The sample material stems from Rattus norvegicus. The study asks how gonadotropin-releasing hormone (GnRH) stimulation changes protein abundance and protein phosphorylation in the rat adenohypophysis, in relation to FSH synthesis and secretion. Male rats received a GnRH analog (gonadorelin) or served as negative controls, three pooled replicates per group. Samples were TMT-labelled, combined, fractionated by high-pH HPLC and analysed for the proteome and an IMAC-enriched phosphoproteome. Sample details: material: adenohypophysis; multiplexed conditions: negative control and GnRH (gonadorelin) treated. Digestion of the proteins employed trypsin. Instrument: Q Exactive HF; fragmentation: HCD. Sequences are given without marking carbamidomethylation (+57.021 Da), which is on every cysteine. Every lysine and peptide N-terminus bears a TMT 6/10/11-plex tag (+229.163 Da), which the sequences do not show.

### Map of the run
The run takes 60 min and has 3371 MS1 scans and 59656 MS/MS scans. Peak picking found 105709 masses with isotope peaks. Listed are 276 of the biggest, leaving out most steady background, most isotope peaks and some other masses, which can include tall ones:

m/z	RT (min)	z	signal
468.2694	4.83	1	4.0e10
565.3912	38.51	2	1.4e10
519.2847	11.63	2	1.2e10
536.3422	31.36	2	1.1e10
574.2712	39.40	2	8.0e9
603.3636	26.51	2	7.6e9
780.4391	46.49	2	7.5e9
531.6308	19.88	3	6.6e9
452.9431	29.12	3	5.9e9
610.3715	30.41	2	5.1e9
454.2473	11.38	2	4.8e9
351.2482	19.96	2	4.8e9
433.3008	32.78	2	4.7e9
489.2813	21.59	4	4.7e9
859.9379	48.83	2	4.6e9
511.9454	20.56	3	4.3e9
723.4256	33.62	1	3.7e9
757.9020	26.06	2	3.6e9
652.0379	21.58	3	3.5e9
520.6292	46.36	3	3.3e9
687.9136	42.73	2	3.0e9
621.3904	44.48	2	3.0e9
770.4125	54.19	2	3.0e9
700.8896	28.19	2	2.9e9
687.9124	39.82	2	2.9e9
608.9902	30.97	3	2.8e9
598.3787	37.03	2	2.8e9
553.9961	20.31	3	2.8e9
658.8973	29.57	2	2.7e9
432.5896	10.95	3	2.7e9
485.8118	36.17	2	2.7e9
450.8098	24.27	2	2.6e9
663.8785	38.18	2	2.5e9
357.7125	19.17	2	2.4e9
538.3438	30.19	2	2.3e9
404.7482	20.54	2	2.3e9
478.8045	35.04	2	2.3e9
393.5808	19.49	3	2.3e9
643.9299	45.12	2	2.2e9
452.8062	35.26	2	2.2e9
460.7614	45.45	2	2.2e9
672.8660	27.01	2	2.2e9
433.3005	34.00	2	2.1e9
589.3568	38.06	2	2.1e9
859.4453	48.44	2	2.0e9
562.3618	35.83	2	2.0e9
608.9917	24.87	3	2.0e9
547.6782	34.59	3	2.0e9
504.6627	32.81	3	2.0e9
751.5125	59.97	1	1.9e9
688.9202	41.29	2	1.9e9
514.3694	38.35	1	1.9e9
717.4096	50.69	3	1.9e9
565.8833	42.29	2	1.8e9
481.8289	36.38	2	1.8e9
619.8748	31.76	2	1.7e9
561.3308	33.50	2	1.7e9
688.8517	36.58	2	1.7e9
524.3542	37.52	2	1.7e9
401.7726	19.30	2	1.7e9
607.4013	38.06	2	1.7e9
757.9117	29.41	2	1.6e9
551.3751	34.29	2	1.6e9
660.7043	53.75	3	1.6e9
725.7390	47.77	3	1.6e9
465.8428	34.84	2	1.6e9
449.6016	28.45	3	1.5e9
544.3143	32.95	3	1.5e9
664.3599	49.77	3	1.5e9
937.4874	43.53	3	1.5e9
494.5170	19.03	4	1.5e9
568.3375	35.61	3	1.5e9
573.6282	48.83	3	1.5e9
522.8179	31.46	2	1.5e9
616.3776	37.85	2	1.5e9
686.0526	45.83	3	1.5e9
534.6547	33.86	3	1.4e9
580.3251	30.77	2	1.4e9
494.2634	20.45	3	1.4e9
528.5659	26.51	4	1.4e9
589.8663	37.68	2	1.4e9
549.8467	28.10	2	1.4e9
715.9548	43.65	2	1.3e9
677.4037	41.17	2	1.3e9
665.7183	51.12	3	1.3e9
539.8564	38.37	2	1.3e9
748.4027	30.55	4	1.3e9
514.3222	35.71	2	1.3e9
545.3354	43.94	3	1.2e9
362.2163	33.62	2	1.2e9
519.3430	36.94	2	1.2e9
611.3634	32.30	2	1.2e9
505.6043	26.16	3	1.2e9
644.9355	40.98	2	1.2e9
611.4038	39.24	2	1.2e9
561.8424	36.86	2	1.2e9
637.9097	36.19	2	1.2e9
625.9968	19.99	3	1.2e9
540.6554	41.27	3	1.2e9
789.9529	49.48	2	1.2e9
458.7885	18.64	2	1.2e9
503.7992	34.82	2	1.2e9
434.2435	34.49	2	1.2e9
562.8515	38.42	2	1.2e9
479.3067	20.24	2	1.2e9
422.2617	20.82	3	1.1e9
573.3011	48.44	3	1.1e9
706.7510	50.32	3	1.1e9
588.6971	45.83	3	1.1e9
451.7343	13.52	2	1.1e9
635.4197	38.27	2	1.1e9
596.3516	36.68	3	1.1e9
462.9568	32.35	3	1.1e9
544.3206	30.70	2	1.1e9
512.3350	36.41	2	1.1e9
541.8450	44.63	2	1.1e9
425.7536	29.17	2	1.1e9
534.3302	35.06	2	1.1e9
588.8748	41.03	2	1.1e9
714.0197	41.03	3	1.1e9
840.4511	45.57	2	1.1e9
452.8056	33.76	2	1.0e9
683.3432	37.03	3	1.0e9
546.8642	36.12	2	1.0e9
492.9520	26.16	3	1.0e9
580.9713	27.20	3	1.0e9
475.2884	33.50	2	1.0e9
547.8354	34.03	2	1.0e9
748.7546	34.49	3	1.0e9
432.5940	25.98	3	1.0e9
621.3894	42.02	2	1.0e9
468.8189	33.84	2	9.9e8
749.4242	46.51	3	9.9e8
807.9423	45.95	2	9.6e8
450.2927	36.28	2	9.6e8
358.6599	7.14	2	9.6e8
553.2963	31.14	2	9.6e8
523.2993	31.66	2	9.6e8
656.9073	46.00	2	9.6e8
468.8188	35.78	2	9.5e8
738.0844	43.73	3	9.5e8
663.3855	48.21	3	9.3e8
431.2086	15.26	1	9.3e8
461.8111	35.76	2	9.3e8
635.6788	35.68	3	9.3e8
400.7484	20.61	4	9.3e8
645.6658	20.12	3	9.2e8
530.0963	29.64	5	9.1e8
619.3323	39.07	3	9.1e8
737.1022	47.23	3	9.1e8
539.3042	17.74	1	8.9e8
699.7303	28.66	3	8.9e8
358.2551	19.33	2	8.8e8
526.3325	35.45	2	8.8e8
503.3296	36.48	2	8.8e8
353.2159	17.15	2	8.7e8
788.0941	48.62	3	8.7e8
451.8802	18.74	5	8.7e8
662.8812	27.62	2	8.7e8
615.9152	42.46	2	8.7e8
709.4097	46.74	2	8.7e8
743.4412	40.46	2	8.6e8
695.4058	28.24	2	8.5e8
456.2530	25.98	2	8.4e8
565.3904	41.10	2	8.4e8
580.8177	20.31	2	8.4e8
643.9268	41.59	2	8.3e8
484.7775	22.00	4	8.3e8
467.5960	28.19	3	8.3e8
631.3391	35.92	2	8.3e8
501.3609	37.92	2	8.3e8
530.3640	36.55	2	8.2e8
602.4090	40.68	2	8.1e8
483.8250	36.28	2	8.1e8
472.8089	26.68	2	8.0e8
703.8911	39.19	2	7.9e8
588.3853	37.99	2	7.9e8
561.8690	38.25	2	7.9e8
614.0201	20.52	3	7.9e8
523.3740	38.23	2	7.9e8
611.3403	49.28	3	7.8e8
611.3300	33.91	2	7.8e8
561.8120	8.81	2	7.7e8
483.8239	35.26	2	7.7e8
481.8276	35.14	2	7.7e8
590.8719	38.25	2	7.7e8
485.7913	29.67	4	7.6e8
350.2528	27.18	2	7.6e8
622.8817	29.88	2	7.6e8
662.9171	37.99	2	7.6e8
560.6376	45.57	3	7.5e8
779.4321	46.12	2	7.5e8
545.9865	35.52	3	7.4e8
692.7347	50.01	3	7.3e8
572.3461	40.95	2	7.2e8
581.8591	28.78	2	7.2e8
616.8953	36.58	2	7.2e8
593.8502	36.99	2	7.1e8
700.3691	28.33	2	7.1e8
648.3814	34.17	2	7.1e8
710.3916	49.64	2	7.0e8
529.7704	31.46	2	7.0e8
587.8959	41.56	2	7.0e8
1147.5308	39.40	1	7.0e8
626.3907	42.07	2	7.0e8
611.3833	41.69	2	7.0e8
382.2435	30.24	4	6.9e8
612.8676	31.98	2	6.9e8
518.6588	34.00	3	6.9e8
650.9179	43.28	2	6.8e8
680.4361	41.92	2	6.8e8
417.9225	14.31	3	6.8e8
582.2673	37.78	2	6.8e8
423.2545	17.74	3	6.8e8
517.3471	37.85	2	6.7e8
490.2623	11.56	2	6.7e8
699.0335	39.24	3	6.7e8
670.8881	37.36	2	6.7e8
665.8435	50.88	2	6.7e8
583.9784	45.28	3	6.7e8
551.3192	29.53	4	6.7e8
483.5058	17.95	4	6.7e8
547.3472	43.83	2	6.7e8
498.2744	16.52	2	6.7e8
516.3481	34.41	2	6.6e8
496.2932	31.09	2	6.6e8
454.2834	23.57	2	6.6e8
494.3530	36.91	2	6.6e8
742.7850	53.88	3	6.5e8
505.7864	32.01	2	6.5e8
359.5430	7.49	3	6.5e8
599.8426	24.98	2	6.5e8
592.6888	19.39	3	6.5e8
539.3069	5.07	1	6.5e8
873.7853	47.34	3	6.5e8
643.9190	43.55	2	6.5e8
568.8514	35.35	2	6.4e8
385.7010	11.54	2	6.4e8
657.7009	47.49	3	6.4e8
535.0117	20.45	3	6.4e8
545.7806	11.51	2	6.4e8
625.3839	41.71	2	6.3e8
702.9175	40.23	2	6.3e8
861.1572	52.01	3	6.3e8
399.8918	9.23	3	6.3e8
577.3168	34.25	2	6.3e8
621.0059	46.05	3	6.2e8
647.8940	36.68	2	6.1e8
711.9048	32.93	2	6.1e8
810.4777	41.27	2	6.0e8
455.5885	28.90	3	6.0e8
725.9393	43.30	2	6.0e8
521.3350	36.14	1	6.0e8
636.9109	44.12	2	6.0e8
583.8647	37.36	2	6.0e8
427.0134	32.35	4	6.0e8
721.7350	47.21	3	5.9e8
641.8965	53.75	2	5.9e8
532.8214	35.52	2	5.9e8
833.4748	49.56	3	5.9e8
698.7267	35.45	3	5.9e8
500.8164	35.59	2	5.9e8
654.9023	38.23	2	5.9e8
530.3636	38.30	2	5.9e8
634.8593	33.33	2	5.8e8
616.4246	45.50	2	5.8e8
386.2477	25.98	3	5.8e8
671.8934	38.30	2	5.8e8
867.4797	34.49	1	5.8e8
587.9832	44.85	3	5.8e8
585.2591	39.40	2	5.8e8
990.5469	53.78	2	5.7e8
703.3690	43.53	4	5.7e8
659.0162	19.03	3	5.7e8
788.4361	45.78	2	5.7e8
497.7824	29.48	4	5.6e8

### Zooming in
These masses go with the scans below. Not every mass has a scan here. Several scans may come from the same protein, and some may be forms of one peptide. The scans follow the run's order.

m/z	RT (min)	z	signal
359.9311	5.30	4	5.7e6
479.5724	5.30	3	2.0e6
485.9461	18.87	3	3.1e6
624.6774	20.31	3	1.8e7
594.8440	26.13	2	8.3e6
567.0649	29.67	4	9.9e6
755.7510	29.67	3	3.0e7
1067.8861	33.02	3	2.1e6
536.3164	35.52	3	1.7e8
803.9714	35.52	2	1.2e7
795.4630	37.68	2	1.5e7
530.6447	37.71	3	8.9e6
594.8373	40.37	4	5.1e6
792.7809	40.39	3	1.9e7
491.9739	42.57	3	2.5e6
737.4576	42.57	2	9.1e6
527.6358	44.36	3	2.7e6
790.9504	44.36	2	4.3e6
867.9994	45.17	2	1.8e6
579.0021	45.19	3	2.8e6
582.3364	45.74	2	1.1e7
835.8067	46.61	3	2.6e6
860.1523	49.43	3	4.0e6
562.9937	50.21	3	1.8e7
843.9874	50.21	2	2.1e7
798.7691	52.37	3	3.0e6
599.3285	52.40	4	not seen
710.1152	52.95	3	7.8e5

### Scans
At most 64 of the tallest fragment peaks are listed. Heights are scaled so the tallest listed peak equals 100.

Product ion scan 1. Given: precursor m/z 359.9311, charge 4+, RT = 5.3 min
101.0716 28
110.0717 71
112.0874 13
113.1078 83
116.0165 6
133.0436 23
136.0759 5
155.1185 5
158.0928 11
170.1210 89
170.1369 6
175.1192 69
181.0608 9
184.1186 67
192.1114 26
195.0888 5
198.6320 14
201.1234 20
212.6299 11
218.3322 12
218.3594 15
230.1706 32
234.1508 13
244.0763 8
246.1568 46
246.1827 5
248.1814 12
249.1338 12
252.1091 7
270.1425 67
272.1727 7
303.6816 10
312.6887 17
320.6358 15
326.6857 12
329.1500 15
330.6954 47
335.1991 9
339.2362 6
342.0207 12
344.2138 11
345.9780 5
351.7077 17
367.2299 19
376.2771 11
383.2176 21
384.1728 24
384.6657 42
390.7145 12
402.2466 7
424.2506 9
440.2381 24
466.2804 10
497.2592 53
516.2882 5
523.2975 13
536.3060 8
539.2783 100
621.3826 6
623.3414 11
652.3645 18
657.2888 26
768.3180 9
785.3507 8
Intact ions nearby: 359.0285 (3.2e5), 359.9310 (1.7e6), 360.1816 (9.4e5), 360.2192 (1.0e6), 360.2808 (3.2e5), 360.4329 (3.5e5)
Candidates, best first:
1) HGDIQCGGHAR (confidence 0.99)
Protein: Plexin-B2 (Plxnb2, A6K7K6)
What each peak is: imm. Q (101.0716) | imm. H (110.0717) | imm. R-NH3 (112.0874) | imm. C(cam) (133.0436) | y1-NH3 (158.0928) | y1 (175.1192) | b1 2+ (184.1186) | y3 2+ (192.1114) | int GH (195.0888) | b2 2+ (212.6299) | tag ion (230.1706) | y2 (246.1568) | y5 2+ (249.1338) | int GGH (252.1091) | b3 2+ (270.1425) | y6-NH3 2+ (320.6358) | b4 2+ (326.6857) | y6 2+ (329.1500) | a1 (339.2362) | b1 (367.2299) | y3 (383.2176) | y7-NH3 2+ (384.6657) | b5 2+ (390.7145) | b2 (424.2506) | y4 (440.2381) | y5 (497.2592) | b3 (539.2783) | b4 (652.3645) | y6 (657.2888) | y7-NH3 (768.3180) | y7 (785.3507)

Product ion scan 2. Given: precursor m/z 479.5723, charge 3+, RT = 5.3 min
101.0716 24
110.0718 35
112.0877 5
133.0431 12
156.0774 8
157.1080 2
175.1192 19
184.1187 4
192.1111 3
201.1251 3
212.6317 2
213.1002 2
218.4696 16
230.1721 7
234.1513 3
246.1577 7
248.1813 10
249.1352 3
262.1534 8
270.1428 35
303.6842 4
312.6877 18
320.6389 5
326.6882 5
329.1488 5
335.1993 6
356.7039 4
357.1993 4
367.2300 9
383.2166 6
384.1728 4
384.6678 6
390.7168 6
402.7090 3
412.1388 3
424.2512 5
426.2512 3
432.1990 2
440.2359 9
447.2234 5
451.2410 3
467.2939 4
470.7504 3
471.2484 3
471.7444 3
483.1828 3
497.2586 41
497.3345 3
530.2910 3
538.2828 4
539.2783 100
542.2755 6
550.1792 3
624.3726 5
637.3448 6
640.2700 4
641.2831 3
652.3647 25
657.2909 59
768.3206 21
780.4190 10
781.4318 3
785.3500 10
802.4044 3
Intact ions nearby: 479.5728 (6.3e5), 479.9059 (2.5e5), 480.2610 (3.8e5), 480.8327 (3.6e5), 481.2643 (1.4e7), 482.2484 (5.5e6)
Same neutral mass as scan 1, at another charge and at about the same time. The peaks in common include that scan's y3, y3 2+, y4, y5, y5 2+, y6, y6 2+ and y7.
Candidates, best first:
1) HGDIQCGGHAR (confidence 0.99)
Protein: Plexin-B2 (Plxnb2, A6K7K6)
What each peak is: imm. Q (101.0716) | imm. H (110.0718) | imm. R-NH3 (112.0877) | imm. C(cam) (133.0431) | y1-H2O (157.1080) | y1 (175.1192) | b1 2+ (184.1187) | y3 2+ (192.1111) | b2 2+ (212.6317) | tag ion (230.1721) | y2 (246.1577) | y5 2+ (249.1352) | b3 2+ (270.1428) | y6-NH3 2+ (320.6389) | b4 2+ (326.6882) | y6 2+ (329.1488) | b1 (367.2300) | y3 (383.2166) | y7-NH3 2+ (384.6678) | b5 2+ (390.7168) | int CGGH (412.1388) | b2 (424.2512) | y4 (440.2359) | y5 (497.2586) | b3 (539.2783) | a4 (624.3726) | y6-NH3 (640.2700) | b4 (652.3647) | y6 (657.2909) | y7-NH3 (768.3206) | b5 (780.4190) | y7 (785.3500)

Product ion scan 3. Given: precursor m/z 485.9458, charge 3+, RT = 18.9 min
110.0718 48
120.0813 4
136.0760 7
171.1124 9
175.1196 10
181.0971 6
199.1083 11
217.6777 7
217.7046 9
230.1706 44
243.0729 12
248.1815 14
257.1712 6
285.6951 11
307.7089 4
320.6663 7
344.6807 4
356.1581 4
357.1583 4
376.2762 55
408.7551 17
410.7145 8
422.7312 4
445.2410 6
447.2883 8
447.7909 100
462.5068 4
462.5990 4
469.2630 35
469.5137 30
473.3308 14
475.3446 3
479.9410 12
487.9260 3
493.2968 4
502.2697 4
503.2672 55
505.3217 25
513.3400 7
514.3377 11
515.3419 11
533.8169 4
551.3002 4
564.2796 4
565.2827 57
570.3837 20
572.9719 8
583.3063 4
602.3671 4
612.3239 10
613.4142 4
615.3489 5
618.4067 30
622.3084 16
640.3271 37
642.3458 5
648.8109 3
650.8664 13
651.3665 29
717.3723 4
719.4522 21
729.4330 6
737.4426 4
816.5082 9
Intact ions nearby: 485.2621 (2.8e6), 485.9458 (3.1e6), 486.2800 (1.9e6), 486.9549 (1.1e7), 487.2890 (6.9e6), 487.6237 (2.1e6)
Candidates, best first:
1) SADHPTLEK (confidence 0.99)
Protein: Pumilio homolog 3 (Pum3, Q562C7)
What each peak is: imm. H (110.0718) | tag ion (230.1706) | b4 2+ (320.6663) | y1 (376.2762) | y5 2+ (408.7551) | b6-H2O 2+ (410.7145) | parent-H2O 3+ (479.9410) | b3 (503.2672) | y2 (505.3217) | y3 (618.4067) | b4-H2O (622.3084) | b4 (640.3271) | y4 (719.4522) | y5 (816.5082)

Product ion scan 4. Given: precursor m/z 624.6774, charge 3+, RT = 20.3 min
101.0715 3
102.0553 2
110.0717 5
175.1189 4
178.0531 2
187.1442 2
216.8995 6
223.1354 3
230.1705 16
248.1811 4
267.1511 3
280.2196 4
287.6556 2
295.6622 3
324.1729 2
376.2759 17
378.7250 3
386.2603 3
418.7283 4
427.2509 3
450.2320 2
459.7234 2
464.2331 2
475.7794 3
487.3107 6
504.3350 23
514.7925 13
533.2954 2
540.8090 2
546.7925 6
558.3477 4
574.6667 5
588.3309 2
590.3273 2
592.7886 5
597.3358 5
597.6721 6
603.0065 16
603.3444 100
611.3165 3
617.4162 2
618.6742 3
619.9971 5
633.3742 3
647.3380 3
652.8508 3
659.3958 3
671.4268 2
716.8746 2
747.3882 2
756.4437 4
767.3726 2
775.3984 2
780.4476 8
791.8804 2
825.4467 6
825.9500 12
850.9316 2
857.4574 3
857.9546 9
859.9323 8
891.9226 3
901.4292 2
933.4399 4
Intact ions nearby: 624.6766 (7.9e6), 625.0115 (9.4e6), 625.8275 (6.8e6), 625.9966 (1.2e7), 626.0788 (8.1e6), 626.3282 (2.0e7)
Candidates, best first:
1) KM(ox)ENDFEQK (confidence 0.99)
Protein: Protein diaphanous homolog 1 (Diaph1, F1M775)
What each peak is: imm. Q (101.0715) | imm. E (102.0553) | tag ion (230.1705) | y1 (376.2759) | y2-NH3 (487.3107) | y2 (504.3350) | b5 2+ (546.7925) | parent-CH4SO 3+ (603.3444) | b6-H2O 2+ (611.3165) | parent-H2O 3+ (618.6742) | y3 (633.3742) | y4 (780.4476)

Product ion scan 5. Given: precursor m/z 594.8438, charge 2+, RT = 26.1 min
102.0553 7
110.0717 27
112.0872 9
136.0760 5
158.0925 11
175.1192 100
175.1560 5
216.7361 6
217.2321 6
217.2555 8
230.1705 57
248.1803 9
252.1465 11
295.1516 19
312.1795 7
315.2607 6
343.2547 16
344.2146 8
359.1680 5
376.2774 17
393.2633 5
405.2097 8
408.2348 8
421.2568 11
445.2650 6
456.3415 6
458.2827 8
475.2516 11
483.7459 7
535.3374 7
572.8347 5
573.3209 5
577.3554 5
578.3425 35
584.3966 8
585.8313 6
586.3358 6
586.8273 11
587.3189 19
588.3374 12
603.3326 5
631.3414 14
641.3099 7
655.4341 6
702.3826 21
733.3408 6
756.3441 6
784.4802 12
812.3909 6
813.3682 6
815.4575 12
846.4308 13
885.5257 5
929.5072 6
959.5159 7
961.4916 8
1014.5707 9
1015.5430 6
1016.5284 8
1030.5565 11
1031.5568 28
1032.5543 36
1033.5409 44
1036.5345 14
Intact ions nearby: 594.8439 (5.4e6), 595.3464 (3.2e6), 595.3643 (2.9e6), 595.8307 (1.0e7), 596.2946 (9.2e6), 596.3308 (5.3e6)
Candidates, best first:
1) LLQAETER (confidence 0.99)
Protein: Disks large-associated protein 4 (Dlgap4, P97839)
What each peak is: imm. E (102.0553) | imm. R-NH3 (112.0872) | y1-NH3 (158.0925) | y1 (175.1192) | tag ion (230.1705) | a1 (315.2607) | b1 (343.2547) | y3 (405.2097) | b2 (456.3415) | b3 (584.3966) | parent-H2O 2+ (585.8313) | parent-NH3 2+ (586.3358) | b4 (655.4341) | y6 (733.3408) | b5 (784.4802) | y7 (846.4308) | b6 (885.5257) | b7 (1014.5707)

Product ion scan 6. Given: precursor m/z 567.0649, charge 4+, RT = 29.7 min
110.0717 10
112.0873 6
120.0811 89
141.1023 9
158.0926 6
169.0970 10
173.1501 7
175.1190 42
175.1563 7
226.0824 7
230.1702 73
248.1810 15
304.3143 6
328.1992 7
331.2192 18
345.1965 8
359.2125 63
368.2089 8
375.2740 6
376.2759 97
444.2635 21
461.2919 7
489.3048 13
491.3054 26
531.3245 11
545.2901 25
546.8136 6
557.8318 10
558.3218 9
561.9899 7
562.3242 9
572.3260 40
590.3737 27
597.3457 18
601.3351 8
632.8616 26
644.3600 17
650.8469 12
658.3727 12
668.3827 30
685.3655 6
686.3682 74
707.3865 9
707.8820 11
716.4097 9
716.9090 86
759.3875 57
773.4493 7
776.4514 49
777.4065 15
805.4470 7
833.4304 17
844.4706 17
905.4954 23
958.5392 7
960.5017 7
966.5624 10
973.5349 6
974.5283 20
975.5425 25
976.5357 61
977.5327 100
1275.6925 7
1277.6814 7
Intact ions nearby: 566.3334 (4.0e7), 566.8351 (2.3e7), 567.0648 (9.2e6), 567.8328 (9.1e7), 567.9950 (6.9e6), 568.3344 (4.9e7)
Candidates, best first:
1) DVQNFPAATDEKDK (confidence 0.99)
Protein: Protein diaphanous homolog 1 (Diaph1, F1M775)
What each peak is: imm. F (120.0811) | tag ion (230.1702) | b1 (345.1965) | y1 (376.2759) | b2 (444.2635) | y4 2+ (489.3048) | y2 (491.3054) | y5 2+ (546.8136) | b3 (572.3260) | y6 2+ (597.3457) | y7 2+ (632.8616) | a4 (658.3727) | y8 2+ (668.3827) | b4 (686.3682) | y9 2+ (716.9090) | a5 (805.4470) | b5 (833.4304)

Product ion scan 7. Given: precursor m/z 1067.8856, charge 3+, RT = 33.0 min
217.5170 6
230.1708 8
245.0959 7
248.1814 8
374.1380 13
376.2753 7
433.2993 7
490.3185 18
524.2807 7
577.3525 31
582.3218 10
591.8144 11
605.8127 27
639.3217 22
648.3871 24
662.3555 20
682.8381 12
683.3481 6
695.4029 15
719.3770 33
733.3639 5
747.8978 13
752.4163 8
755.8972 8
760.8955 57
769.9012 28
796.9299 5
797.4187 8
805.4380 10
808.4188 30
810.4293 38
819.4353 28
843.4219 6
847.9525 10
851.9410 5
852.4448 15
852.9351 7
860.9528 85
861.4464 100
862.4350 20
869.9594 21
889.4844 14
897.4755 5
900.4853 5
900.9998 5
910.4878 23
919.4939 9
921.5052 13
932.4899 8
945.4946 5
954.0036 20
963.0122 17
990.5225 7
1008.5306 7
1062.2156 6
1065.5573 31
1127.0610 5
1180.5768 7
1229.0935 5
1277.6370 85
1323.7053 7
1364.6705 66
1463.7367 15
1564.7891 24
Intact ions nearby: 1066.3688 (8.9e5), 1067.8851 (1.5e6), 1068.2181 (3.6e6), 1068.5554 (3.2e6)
Candidates, best first:
1) TNHIGHTGYLNTVTVSPDGSLCASGGK (confidence 0.99)
Protein: Small ribosomal subunit protein RACK1 (Rack1, P63245)
What each peak is: tag ion (230.1708) | y1 (376.2753) | y2 (433.2993) | y3 (490.3185) | b8 2+ (524.2807) | y4 (577.3525) | b3 (582.3218) | b9 2+ (605.8127) | y11 2+ (639.3217) | y5 (648.3871) | b10 2+ (662.3555) | y12 2+ (682.8381) | b4 (695.4029) | b11 2+ (719.3770) | b12-H2O 2+ (760.8955) | b12 2+ (769.9012) | y6 (808.4188) | b13-H2O 2+ (810.4293) | b13 2+ (819.4353) | b14-H2O 2+ (860.9528) | b14-NH3 2+ (861.4464) | b14 2+ (869.9594) | b6 (889.4844) | b15-H2O 2+ (910.4878) | b15 2+ (919.4939) | y7 (921.5052) | b16-H2O 2+ (954.0036) | b16 2+ (963.0122) | y8 (1008.5306) | parent-NH3 3+ (1062.2156) | y9 (1065.5573) | y10 (1180.5768) | y11 (1277.6370) | b10 (1323.7053) | y12 (1364.6705) | y13 (1463.7367) | y14 (1564.7891)

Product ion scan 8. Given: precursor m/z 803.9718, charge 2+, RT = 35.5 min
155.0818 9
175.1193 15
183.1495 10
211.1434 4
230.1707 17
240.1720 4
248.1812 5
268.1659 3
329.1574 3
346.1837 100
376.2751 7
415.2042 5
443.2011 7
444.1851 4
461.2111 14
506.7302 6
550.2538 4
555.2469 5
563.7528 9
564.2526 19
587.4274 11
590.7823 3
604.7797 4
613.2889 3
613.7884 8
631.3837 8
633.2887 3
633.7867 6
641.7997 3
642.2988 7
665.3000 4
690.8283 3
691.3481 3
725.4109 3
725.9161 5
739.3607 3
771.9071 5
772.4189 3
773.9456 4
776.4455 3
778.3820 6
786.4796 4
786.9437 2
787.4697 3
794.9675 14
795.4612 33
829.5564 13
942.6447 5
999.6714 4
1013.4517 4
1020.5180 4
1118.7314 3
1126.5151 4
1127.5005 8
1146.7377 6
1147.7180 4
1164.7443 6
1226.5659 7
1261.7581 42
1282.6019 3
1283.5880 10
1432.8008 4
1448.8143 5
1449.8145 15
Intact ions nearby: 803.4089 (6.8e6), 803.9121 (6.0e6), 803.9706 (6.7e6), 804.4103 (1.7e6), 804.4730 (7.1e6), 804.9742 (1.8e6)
Candidates, best first:
1) KLEIGFN(deam)GNR (confidence 0.99)
Protein: Transmembrane 9 superfamily member (Tm9sf3, D3ZUD8)
What each peak is: y1 (175.1193) | tag ion (230.1707) | y3-NH3 (329.1574) | y3 (346.1837) | y4-H2O (443.2011) | y4-NH3 (444.1851) | y4 (461.2111) | b1 (587.4274) | b7 2+ (631.3837) | y6 (665.3000) | y7 (778.3820) | parent-H2O 2+ (794.9675) | parent-NH3 2+ (795.4612) | b3 (829.5564) | b4 (942.6447) | b5 (999.6714) | y9 (1020.5180) | a6 (1118.7314) | b6 (1146.7377) | b7 (1261.7581) | b9 (1432.8008)

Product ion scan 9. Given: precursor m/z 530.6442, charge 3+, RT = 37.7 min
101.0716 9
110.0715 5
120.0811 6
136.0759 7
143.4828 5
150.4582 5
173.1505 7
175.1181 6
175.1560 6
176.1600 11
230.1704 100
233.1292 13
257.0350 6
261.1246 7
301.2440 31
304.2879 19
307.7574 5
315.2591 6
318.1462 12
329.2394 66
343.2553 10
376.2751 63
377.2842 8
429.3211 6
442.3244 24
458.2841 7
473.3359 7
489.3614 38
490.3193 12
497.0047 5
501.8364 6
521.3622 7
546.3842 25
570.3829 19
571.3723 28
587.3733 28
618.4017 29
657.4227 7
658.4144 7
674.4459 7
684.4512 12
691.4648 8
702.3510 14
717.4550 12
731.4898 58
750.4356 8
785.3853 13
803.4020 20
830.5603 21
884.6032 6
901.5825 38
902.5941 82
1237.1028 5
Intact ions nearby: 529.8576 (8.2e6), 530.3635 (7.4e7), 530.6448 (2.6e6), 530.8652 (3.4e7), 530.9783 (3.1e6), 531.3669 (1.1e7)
Candidates, best first:
1) VEEDTLQGLK (confidence 0.99)
Protein: Very long-chain specific acyl-CoA dehydrogenase, mitochondrial (Acadvl, P45953)
What each peak is: imm. Q (101.0716) | tag ion (230.1704) | a1 (301.2440) | b1 (329.2394) | y1 (376.2751) | b2 (458.2841) | y2 (489.3614) | y3 (546.3842) | y4-NH3 (657.4227) | y4 (674.4459) | b4 (702.3510) | b5-H2O (785.3853) | b5 (803.4020)

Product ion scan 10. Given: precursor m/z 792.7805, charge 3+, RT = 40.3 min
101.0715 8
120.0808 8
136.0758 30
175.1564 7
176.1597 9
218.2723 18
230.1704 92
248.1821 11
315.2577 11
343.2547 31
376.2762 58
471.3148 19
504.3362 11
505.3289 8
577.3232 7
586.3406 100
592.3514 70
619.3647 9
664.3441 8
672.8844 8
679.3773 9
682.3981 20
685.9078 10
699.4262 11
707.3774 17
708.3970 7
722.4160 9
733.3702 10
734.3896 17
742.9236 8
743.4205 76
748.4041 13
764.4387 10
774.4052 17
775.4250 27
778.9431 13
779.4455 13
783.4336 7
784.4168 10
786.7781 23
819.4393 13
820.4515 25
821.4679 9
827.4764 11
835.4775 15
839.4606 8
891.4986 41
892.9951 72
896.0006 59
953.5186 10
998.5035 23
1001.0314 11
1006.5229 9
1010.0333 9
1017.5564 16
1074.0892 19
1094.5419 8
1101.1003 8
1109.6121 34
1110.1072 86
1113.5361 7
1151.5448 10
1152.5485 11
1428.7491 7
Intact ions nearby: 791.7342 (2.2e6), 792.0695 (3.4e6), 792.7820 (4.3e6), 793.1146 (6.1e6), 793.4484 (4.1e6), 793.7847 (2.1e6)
Candidates, best first:
1) LQDLQGEKDALDSEK (confidence 0.99)
Protein: Protein diaphanous homolog 1 (Diaph1, F1M775)
What each peak is: imm. Q (101.0715) | tag ion (230.1704) | a1 (315.2577) | b1 (343.2547) | y1 (376.2762) | b2 (471.3148) | b3 (586.3406) | y3 (592.3514) | y8 2+ (682.3981) | b8 2+ (685.9078) | b4 (699.4262) | y4 (707.3774) | b9 2+ (743.4205) | y10 2+ (775.4250) | b10 2+ (778.9431) | b10 2+ isotope (779.4455) | parent-H2O 3+ (786.7781) | b5 (827.4764) | b11 2+ (835.4775) | y11 2+ (839.4606) | y6 (891.4986) | b12 2+ (892.9951) | y12 2+ (896.0006) | y13 2+ (953.5186) | b14 2+ (1001.0314) | y7 (1006.5229)

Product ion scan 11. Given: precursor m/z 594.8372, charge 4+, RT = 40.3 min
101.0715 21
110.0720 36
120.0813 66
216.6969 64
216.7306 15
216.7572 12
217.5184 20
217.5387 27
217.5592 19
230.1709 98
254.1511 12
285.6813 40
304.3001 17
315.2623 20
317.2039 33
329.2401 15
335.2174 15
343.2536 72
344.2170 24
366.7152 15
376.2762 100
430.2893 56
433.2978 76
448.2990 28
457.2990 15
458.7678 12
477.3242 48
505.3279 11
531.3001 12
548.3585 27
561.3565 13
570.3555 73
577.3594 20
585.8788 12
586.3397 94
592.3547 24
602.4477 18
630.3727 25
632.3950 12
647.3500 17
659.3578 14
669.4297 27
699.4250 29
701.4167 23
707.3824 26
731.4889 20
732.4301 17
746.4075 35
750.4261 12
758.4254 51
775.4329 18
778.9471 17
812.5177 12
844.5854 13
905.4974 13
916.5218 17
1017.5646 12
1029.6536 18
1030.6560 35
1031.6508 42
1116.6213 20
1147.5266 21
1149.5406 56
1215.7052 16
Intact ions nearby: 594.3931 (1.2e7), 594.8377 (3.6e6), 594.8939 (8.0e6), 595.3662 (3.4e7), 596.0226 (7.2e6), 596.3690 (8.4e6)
Same neutral mass as scan 10, in a different charge state and at about the same time. Recurring here: that scan's b1, b3, b4, b10 2+, y1, y3, y4 and y10 2+.
Candidates, best first:
1) LQDLQGEKDALDSEK (confidence 0.99)
Protein: Protein diaphanous homolog 1 (Diaph1, F1M775)
What each peak is: imm. Q (101.0715) | tag ion (230.1709) | a1 (315.2623) | b1 (343.2536) | y1 (376.2762) | y2 (505.3279) | b3 (586.3397) | y3 (592.3547) | int GEKD (659.3578) | b4 (699.4250) | y4 (707.3824) | y10 2+ (775.4329) | b10 2+ (778.9471) | y14 2+ (1017.5646)
Likely co-fragmented peptide: LCSGVLGTVVHGK, charge 3, m/z 595.69; its peaks: y2 (433.2978) | y4 (669.4297) | b5 (746.4075) | b7 (916.5218) | b10 (1215.7052)

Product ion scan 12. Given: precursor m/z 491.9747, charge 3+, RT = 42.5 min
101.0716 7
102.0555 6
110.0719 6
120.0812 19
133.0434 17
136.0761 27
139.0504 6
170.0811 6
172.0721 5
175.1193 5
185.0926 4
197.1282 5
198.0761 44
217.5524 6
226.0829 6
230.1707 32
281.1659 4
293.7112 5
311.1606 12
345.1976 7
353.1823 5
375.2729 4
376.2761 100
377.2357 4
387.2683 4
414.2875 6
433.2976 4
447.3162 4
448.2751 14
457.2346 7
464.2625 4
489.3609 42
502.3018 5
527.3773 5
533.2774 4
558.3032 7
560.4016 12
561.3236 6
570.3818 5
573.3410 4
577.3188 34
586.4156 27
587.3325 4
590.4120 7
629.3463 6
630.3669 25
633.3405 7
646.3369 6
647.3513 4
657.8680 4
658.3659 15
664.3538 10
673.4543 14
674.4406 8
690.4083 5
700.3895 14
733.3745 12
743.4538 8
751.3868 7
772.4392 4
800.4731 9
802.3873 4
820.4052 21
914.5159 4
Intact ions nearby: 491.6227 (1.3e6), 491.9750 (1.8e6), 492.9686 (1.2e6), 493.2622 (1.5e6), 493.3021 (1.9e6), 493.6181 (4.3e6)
Candidates, best first:
1) ELTGLGNALK (confidence 0.99)
Protein: Very long-chain specific acyl-CoA dehydrogenase, mitochondrial (Acadvl, P45953)
What each peak is: imm. E (102.0555) | tag ion (230.1707) | y1 (376.2761) | y2 (489.3609) | y3 (560.4016) | b3 (573.3410) | b4 (630.3669) | y4 (674.4406) | b5 (743.4538) | b6 (800.4731) | b7 (914.5159)

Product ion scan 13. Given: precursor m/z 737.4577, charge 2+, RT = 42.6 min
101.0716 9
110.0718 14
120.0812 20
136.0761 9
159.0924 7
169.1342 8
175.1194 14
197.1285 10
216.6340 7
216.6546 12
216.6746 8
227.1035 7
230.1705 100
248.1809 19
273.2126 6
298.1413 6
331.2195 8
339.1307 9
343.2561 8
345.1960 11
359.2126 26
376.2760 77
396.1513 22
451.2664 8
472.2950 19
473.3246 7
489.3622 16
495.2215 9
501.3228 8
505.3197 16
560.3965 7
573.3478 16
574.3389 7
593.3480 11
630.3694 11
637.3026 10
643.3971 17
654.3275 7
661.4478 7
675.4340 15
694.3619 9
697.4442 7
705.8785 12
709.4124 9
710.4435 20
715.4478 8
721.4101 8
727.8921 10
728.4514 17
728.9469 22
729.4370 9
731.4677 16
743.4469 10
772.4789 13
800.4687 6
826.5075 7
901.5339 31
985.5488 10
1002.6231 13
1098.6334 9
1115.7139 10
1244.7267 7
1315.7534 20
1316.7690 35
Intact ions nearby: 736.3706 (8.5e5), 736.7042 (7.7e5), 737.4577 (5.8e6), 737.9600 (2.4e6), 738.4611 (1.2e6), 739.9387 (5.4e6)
Same neutral mass as scan 12, in a different charge state and at about the same time. Recurring here: that scan's b3, b4, b5, b6, y1, y2 and y3.
Candidates, best first:
1) ELTGLGNALK (confidence 0.99)
Protein: Very long-chain specific acyl-CoA dehydrogenase, mitochondrial (Acadvl, P45953)
What each peak is: tag ion (230.1705) | a1 (331.2195) | b1 (359.2126) | y1 (376.2760) | b2 (472.2950) | y2 (489.3622) | y3 (560.3965) | b3 (573.3478) | b4 (630.3694) | parent-H2O 2+ (728.4514) | parent-NH3 2+ (728.9469) | y5 (731.4677) | b5 (743.4469) | a6 (772.4789) | b6 (800.4687) | b8 (985.5488) | y8 (1002.6231) | b9 (1098.6334) | y9 (1115.7139)

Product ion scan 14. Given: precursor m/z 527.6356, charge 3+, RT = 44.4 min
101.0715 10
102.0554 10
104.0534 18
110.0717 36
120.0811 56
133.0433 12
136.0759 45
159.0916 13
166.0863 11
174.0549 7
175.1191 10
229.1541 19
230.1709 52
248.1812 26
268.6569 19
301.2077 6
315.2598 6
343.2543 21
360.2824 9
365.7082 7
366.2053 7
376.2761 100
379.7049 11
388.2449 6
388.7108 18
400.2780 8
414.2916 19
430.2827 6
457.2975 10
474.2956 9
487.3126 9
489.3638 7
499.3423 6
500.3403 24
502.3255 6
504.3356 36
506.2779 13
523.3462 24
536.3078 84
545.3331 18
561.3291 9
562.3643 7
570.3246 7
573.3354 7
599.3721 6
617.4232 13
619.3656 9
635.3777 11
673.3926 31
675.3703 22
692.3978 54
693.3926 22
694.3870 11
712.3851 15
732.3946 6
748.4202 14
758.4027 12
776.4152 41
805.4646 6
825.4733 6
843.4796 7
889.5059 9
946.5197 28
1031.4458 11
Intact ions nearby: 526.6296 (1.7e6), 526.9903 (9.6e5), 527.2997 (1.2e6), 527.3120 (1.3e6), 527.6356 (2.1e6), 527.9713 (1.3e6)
Candidates, best first:
1) LW(diox)NTLGVCK (confidence 0.90)
Protein: Small ribosomal subunit protein RACK1 (Rack1, P63245)
What each peak is: imm. C(cam) (133.0433) | imm. W (159.0916) | tag ion (230.1709) | y2 2+ (268.6569) | a1 (315.2598) | b1 (343.2543) | y1 (376.2761) | y2 (536.3078) | b2 (561.3291) | y3 (635.3777) | b3 (675.3703) | y4 (692.3978) | a4 (748.4202) | b4-H2O (758.4027) | b4 (776.4152) | b5 (889.5059) | b6 (946.5197)

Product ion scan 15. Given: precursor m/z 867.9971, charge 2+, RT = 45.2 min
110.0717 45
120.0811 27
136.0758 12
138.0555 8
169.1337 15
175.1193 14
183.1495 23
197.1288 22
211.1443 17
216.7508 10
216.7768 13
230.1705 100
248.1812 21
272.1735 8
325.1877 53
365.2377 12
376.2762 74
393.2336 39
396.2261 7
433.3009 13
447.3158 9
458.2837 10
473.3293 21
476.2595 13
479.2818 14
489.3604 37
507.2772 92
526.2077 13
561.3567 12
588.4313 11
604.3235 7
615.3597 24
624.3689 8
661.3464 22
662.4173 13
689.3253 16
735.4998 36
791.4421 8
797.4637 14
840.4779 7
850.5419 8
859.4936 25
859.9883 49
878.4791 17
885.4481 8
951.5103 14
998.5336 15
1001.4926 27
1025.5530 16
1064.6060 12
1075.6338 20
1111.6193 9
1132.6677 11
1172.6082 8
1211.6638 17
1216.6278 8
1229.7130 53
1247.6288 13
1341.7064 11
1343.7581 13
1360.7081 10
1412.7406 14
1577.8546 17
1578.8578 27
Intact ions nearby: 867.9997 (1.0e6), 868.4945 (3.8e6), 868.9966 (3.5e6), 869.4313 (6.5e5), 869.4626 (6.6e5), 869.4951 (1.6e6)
Candidates, best first:
1) SEGVTTILEEAK (confidence 0.50)
Protein: Protein diaphanous homolog 1 (Diaph1, F1M775), if the peptide is right
What each peak is: tag ion (230.1705) | y1 (376.2762) | y2 (447.3158) | parent-NH3 2+ (859.4936) | parent-NH3 2+ isotope (859.9883) | b11-H2O (1341.7064)

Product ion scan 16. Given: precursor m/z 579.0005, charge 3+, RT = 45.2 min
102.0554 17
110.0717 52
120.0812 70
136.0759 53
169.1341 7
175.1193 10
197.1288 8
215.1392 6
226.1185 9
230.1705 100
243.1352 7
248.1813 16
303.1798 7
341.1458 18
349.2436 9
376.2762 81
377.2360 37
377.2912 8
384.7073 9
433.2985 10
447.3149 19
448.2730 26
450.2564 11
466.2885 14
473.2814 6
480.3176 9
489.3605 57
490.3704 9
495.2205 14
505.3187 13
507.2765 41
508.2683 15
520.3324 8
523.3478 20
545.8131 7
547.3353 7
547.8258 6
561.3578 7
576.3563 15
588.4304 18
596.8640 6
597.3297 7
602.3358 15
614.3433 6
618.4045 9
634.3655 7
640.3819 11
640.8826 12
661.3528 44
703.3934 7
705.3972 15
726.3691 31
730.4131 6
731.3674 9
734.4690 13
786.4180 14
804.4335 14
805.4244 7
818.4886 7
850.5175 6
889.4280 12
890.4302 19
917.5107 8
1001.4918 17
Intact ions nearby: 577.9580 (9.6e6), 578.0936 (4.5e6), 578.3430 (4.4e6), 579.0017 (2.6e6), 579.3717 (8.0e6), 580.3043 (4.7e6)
Candidates, best first:
1) SEGVTTILEEAK (confidence 0.99)
Protein: Protein diaphanous homolog 1 (Diaph1, F1M775)
What each peak is: imm. E (102.0554) | tag ion (230.1705) | y1 (376.2762) | y2 (447.3149) | y6 2+ (466.2885) | y3 (576.3563) | b4 (602.3358) | y4 (705.3972) | b6-H2O (786.4180) | b6 (804.4335) | y5 (818.4886) | b7 (917.5107)

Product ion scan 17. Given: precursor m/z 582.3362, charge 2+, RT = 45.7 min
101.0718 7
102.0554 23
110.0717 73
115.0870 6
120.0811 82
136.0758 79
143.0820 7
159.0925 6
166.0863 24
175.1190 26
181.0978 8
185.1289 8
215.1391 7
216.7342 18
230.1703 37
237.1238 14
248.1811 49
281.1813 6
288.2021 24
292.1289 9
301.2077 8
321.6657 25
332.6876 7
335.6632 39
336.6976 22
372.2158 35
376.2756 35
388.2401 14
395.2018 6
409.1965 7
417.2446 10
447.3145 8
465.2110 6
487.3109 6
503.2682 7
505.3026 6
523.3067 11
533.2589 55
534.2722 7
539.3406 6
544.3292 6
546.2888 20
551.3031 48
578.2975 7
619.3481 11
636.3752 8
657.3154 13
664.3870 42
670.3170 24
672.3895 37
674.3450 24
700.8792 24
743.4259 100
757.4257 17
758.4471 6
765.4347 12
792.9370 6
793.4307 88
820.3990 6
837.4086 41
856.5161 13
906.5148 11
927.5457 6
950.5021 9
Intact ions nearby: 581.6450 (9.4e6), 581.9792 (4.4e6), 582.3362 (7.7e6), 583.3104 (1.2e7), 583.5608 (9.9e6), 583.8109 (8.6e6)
Candidates, best first:
1) VASGQALAAF (confidence 0.99)
Protein: Very long-chain specific acyl-CoA dehydrogenase, mitochondrial (Acadvl, P45953)
What each peak is: imm. Q (101.0718) | imm. F (120.0811) | y1 (166.0863) | tag ion (230.1703) | y2 (237.1238) | b3 (487.3109) | b4 (544.3292) | b5 (672.3895) | b6 (743.4259) | b7 (856.5161) | b8 (927.5457)

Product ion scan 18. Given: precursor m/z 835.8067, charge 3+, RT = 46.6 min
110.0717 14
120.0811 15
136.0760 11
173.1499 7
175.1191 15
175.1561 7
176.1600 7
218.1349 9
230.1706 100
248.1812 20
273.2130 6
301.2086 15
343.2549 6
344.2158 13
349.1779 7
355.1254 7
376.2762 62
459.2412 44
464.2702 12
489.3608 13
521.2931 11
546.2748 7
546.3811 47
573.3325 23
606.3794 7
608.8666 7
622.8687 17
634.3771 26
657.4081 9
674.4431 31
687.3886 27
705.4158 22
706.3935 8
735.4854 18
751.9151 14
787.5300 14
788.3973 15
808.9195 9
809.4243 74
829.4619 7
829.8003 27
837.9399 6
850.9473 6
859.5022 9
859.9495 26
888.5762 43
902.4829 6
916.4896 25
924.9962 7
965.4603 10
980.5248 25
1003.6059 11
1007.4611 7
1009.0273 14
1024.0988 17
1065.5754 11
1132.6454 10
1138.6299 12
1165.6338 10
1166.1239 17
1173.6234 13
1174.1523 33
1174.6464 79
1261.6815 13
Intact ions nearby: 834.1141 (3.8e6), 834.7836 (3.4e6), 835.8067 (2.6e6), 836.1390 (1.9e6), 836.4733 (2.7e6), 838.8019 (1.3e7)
Compared with scan 9, the neutral mass is about 915.49 Da heavier. The peaks in common include that scan's y1, y2, y3 and y4.
Candidates, best first:
1) NDSLEKVEEDTLQGLK (confidence 0.99)
Protein: Very long-chain specific acyl-CoA dehydrogenase, mitochondrial (Acadvl, P45953)
What each peak is: tag ion (230.1706) | b1 (344.2158) | y1 (376.2762) | b2 (459.2412) | y2 (489.3608) | b3 (546.2748) | y3 (546.3811) | b6 2+ (573.3325) | b7 2+ (622.8687) | y4-NH3 (657.4081) | y4 (674.4431) | b8 2+ (687.3886) | b9 2+ (751.9151) | y5 (787.5300) | b5 (788.3973) | b10 2+ (809.4243) | parent-H2O 3+ (829.8003) | b11-H2O 2+ (850.9473) | y11 2+ (859.5022) | b11 2+ (859.9495) | y6 (888.5762) | b12 2+ (916.4896) | b13 2+ (980.5248) | y7 (1003.6059) | b14 2+ (1009.0273) | y14 2+ (1024.0988) | b15 2+ (1065.5754) | y8 (1132.6454) | y9 (1261.6815)

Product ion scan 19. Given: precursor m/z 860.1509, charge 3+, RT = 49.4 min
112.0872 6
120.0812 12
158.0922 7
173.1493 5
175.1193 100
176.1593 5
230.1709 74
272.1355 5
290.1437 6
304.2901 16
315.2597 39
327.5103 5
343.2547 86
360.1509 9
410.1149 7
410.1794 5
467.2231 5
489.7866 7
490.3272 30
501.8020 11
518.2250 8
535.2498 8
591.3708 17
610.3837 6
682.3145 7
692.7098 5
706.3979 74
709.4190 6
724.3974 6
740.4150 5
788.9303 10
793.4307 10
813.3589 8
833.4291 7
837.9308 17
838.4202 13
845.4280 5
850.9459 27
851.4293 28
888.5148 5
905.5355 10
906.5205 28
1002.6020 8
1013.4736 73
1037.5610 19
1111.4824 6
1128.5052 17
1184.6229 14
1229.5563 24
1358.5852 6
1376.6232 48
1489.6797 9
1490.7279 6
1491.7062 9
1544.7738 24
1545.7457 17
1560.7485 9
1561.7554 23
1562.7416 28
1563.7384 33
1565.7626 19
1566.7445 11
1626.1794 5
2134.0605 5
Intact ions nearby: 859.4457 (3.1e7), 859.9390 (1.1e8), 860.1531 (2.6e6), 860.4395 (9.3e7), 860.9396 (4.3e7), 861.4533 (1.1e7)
Candidates, best first: no peptide assigned

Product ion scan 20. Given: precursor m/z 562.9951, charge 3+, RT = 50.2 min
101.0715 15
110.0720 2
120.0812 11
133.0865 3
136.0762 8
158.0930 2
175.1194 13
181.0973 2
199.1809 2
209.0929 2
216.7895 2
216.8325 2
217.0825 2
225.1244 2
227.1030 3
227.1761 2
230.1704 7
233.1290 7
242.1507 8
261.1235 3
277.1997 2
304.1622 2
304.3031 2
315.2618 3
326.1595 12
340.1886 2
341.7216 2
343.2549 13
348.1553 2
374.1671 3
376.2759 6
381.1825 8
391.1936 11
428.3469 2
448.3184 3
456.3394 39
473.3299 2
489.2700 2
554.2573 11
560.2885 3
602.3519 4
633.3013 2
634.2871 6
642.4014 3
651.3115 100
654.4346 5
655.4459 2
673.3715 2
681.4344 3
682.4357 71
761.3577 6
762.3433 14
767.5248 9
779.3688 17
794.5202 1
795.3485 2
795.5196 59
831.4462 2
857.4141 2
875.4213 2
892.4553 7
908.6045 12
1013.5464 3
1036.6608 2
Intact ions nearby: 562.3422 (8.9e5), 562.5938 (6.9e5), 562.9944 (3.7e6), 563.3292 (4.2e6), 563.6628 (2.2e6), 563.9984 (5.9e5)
Candidates, best first:
1) LLPELLQPYSER (confidence 0.99)
Protein: Bifunctional coenzyme A synthase (Coasy, Q5XIA5)
What each peak is: imm. Q (101.0715) | imm. Y (136.0762) | y1-NH3 (158.0930) | y1 (175.1194) | int LL-CO (199.1809) | int PE-H2O (209.0929) | int SE (217.0825) | int PE (227.1030) | int LL (227.1761) | tag ion (230.1704) | int PY-CO (233.1290) | int LQ (242.1507) | int PY (261.1235) | y2 (304.1622) | a1 (315.2618) | y5 2+ (326.1595) | int LPE (340.1886) | b1 (343.2549) | int PYS (348.1553) | y3-NH3 (374.1671) | y6-H2O 2+ (381.1825) | y3 (391.1936) | a2 (428.3469) | b2 (456.3394) | y4 (554.2573) | y5-H2O (633.3013) | y5-NH3 (634.2871) | y5 (651.3115) | b4 (682.4357) | y6-H2O (761.3577) | y6-NH3 (762.3433) | a5 (767.5248) | y6 (779.3688) | b5 (795.5196) | y7-NH3 (875.4213) | y7 (892.4553) | b6 (908.6045) | b7 (1036.6608)

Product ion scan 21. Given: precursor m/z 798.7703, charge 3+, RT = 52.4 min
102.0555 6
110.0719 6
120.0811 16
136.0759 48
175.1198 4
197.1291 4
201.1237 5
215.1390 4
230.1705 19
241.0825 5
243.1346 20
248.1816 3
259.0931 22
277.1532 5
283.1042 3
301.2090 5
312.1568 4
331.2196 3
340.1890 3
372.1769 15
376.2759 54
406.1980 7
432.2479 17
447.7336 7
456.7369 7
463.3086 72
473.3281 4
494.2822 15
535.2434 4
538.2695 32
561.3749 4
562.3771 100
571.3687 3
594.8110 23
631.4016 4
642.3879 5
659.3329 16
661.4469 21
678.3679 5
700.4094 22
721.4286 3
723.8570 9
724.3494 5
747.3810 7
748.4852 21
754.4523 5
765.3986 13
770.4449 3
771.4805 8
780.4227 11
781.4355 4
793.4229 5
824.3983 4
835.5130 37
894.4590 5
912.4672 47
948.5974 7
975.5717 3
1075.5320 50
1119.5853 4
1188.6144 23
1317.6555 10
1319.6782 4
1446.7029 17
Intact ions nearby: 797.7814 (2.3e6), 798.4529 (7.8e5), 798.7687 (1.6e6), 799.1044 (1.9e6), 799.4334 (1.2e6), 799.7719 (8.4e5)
Candidates, best first:
1) TYPSSFYLEEISSVVSK (confidence 0.99)
Protein: Transcription elongation factor, mitochondrial (Tefm, Q4KM51)
What each peak is: imm. E (102.0555) | imm. F (120.0811) | imm. Y (136.0759) | int IS (201.1237) | int LE-CO (215.1390) | tag ion (230.1705) | int EE-H2O (241.0825) | int LE (243.1346) | int EE (259.0931) | int YL (277.1532) | b1 (331.2196) | int LEE (372.1769) | y1 (376.2759) | int YLE (406.1980) | y2 (463.3086) | b2 (494.2822) | int YLEE (535.2434) | y3 (562.3771) | y4 (661.4469) | b4 (678.3679) | y5 (748.4852) | b5 (765.3986) | y6 (835.5130) | b6-H2O (894.4590) | b6 (912.4672) | y7 (948.5974) | b7 (1075.5320) | b8 (1188.6144) | b9 (1317.6555) | b10 (1446.7029)

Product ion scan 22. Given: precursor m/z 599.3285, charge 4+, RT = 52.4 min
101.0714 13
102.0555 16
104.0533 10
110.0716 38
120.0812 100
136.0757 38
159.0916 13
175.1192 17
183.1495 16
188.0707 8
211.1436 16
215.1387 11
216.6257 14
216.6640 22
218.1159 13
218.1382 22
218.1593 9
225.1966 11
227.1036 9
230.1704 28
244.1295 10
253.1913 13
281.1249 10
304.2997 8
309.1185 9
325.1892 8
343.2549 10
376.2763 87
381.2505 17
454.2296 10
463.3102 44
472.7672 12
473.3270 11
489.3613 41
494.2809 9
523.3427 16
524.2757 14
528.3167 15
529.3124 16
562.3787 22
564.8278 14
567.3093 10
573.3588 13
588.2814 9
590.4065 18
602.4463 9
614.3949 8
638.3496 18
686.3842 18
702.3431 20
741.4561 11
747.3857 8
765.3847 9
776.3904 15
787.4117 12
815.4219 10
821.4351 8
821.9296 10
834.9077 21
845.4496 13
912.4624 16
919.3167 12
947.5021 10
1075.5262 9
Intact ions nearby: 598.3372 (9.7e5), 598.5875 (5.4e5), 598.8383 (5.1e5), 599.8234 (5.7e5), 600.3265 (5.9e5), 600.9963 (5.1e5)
Same neutral mass as scan 21, at another charge and at about the same time. The peaks in common include that scan's b2, b5, b6, b7, y1, y2 and y3.
Candidates, best first:
1) TYPSSFYLEEISSVVSK (confidence 0.90)
Protein: Transcription elongation factor, mitochondrial (Tefm, Q4KM51)
What each peak is: imm. E (102.0555) | imm. F (120.0812) | imm. Y (136.0757) | tag ion (230.1704) | y1 (376.2763) | y2 (463.3102) | b2 (494.2809) | y3 (562.3787) | b5-H2O (747.3857) | b5 (765.3847) | b6 (912.4624) | b7 (1075.5262)

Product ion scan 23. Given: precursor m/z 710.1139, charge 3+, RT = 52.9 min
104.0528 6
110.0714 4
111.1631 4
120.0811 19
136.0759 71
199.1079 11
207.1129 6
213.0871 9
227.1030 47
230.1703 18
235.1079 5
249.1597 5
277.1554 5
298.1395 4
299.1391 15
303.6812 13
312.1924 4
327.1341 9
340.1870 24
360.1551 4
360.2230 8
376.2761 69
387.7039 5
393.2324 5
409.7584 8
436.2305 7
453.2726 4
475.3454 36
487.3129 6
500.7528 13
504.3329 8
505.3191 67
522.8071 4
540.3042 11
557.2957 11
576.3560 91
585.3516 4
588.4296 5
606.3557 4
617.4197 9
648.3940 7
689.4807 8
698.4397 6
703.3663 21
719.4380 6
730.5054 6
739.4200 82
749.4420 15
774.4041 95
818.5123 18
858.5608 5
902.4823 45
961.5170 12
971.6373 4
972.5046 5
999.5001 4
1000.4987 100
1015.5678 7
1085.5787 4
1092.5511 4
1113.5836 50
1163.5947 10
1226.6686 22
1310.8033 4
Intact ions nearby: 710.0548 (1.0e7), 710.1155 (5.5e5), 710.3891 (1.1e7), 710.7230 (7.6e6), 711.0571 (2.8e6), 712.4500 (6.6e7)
Candidates, best first:
1) APAHLVPEIIQLLQK (confidence 0.90)
Protein: Pumilio homolog 3 (Pum3, Q562C7)
What each peak is: imm. H (110.0714) | tag ion (230.1703) | b4 2+ (303.6812) | b5 2+ (360.2230) | y1 (376.2761) | b6 2+ (409.7584) | y2-NH3 (487.3129) | y2 (504.3329) | b8 2+ (522.8071) | b4 (606.3557) | y3 (617.4197) | b5 (719.4380) | y4 (730.5054) | b6 (818.5123) | y5 (858.5608) | y6 (971.6373) | y9 (1310.8033)

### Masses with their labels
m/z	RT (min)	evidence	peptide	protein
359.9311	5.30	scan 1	HGDIQCGGHAR	Plxnb2
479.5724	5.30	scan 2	HGDIQCGGHAR	Plxnb2
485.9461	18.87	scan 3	SADHPTLEK	Pum3
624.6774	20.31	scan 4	KM(ox)ENDFEQK	Diaph1
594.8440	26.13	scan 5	LLQAETER	Dlgap4
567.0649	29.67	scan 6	DVQNFPAATDEKDK	Diaph1
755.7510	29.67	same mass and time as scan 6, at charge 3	DVQNFPAATDEKDK	Diaph1
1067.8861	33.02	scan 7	TNHIGHTGYLNTVTVSPDGSLCASGGK	Rack1
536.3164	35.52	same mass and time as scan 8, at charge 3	KLEIGFN(deam)GNR	Tm9sf3
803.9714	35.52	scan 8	KLEIGFN(deam)GNR	Tm9sf3
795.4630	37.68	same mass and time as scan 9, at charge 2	VEEDTLQGLK	Acadvl
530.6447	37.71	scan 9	VEEDTLQGLK	Acadvl
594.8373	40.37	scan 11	LQDLQGEKDALDSEK	Diaph1
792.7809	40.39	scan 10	LQDLQGEKDALDSEK	Diaph1
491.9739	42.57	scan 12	ELTGLGNALK	Acadvl
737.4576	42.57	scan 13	ELTGLGNALK	Acadvl
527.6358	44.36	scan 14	LW(diox)NTLGVCK	Rack1
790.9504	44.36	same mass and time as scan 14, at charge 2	LW(diox)NTLGVCK	Rack1
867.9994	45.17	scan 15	SEGVTTILEEAK (uncertain)	Diaph1, if the peptide is right
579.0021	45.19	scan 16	SEGVTTILEEAK	Diaph1
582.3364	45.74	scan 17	VASGQALAAF	Acadvl
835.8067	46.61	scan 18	NDSLEKVEEDTLQGLK	Acadvl
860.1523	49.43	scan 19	unknown	-
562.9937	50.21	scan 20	LLPELLQPYSER	Coasy
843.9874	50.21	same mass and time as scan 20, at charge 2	LLPELLQPYSER	Coasy
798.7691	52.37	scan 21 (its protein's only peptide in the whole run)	TYPSSFYLEEISSVVSK	Tefm (rests on one peptide)
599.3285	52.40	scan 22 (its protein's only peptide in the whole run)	TYPSSFYLEEISSVVSK	Tefm (rests on one peptide)
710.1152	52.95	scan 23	APAHLVPEIIQLLQK	Pum3

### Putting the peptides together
- Scans 3 and 23: 2 peptides of Pumilio homolog 3 (Pum3, Q562C7). These scans cover residues 284-292 and 449-463 of its 647 residues.
- Scans 4, 6, 10, 11 and 16: 4 peptides of Protein diaphanous homolog 1 (Diaph1, F1M775). These scans cover residues 504-527, 1065-1078 and 1247-1258 of its 1265 residues. Scan 15 may belong here too.
- Scans 7 and 14: 2 peptides of Small ribosomal subunit protein RACK1 (Rack1, P63245). These scans cover residues 131-139 and 186-212 of its 317 residues.
- Scans 9, 12, 13, 17 and 18: 4 peptides of Very long-chain specific acyl-CoA dehydrogenase, mitochondrial (Acadvl, P45953). These scans cover residues 122-137, 205-214 and 483-492 of its 655 residues.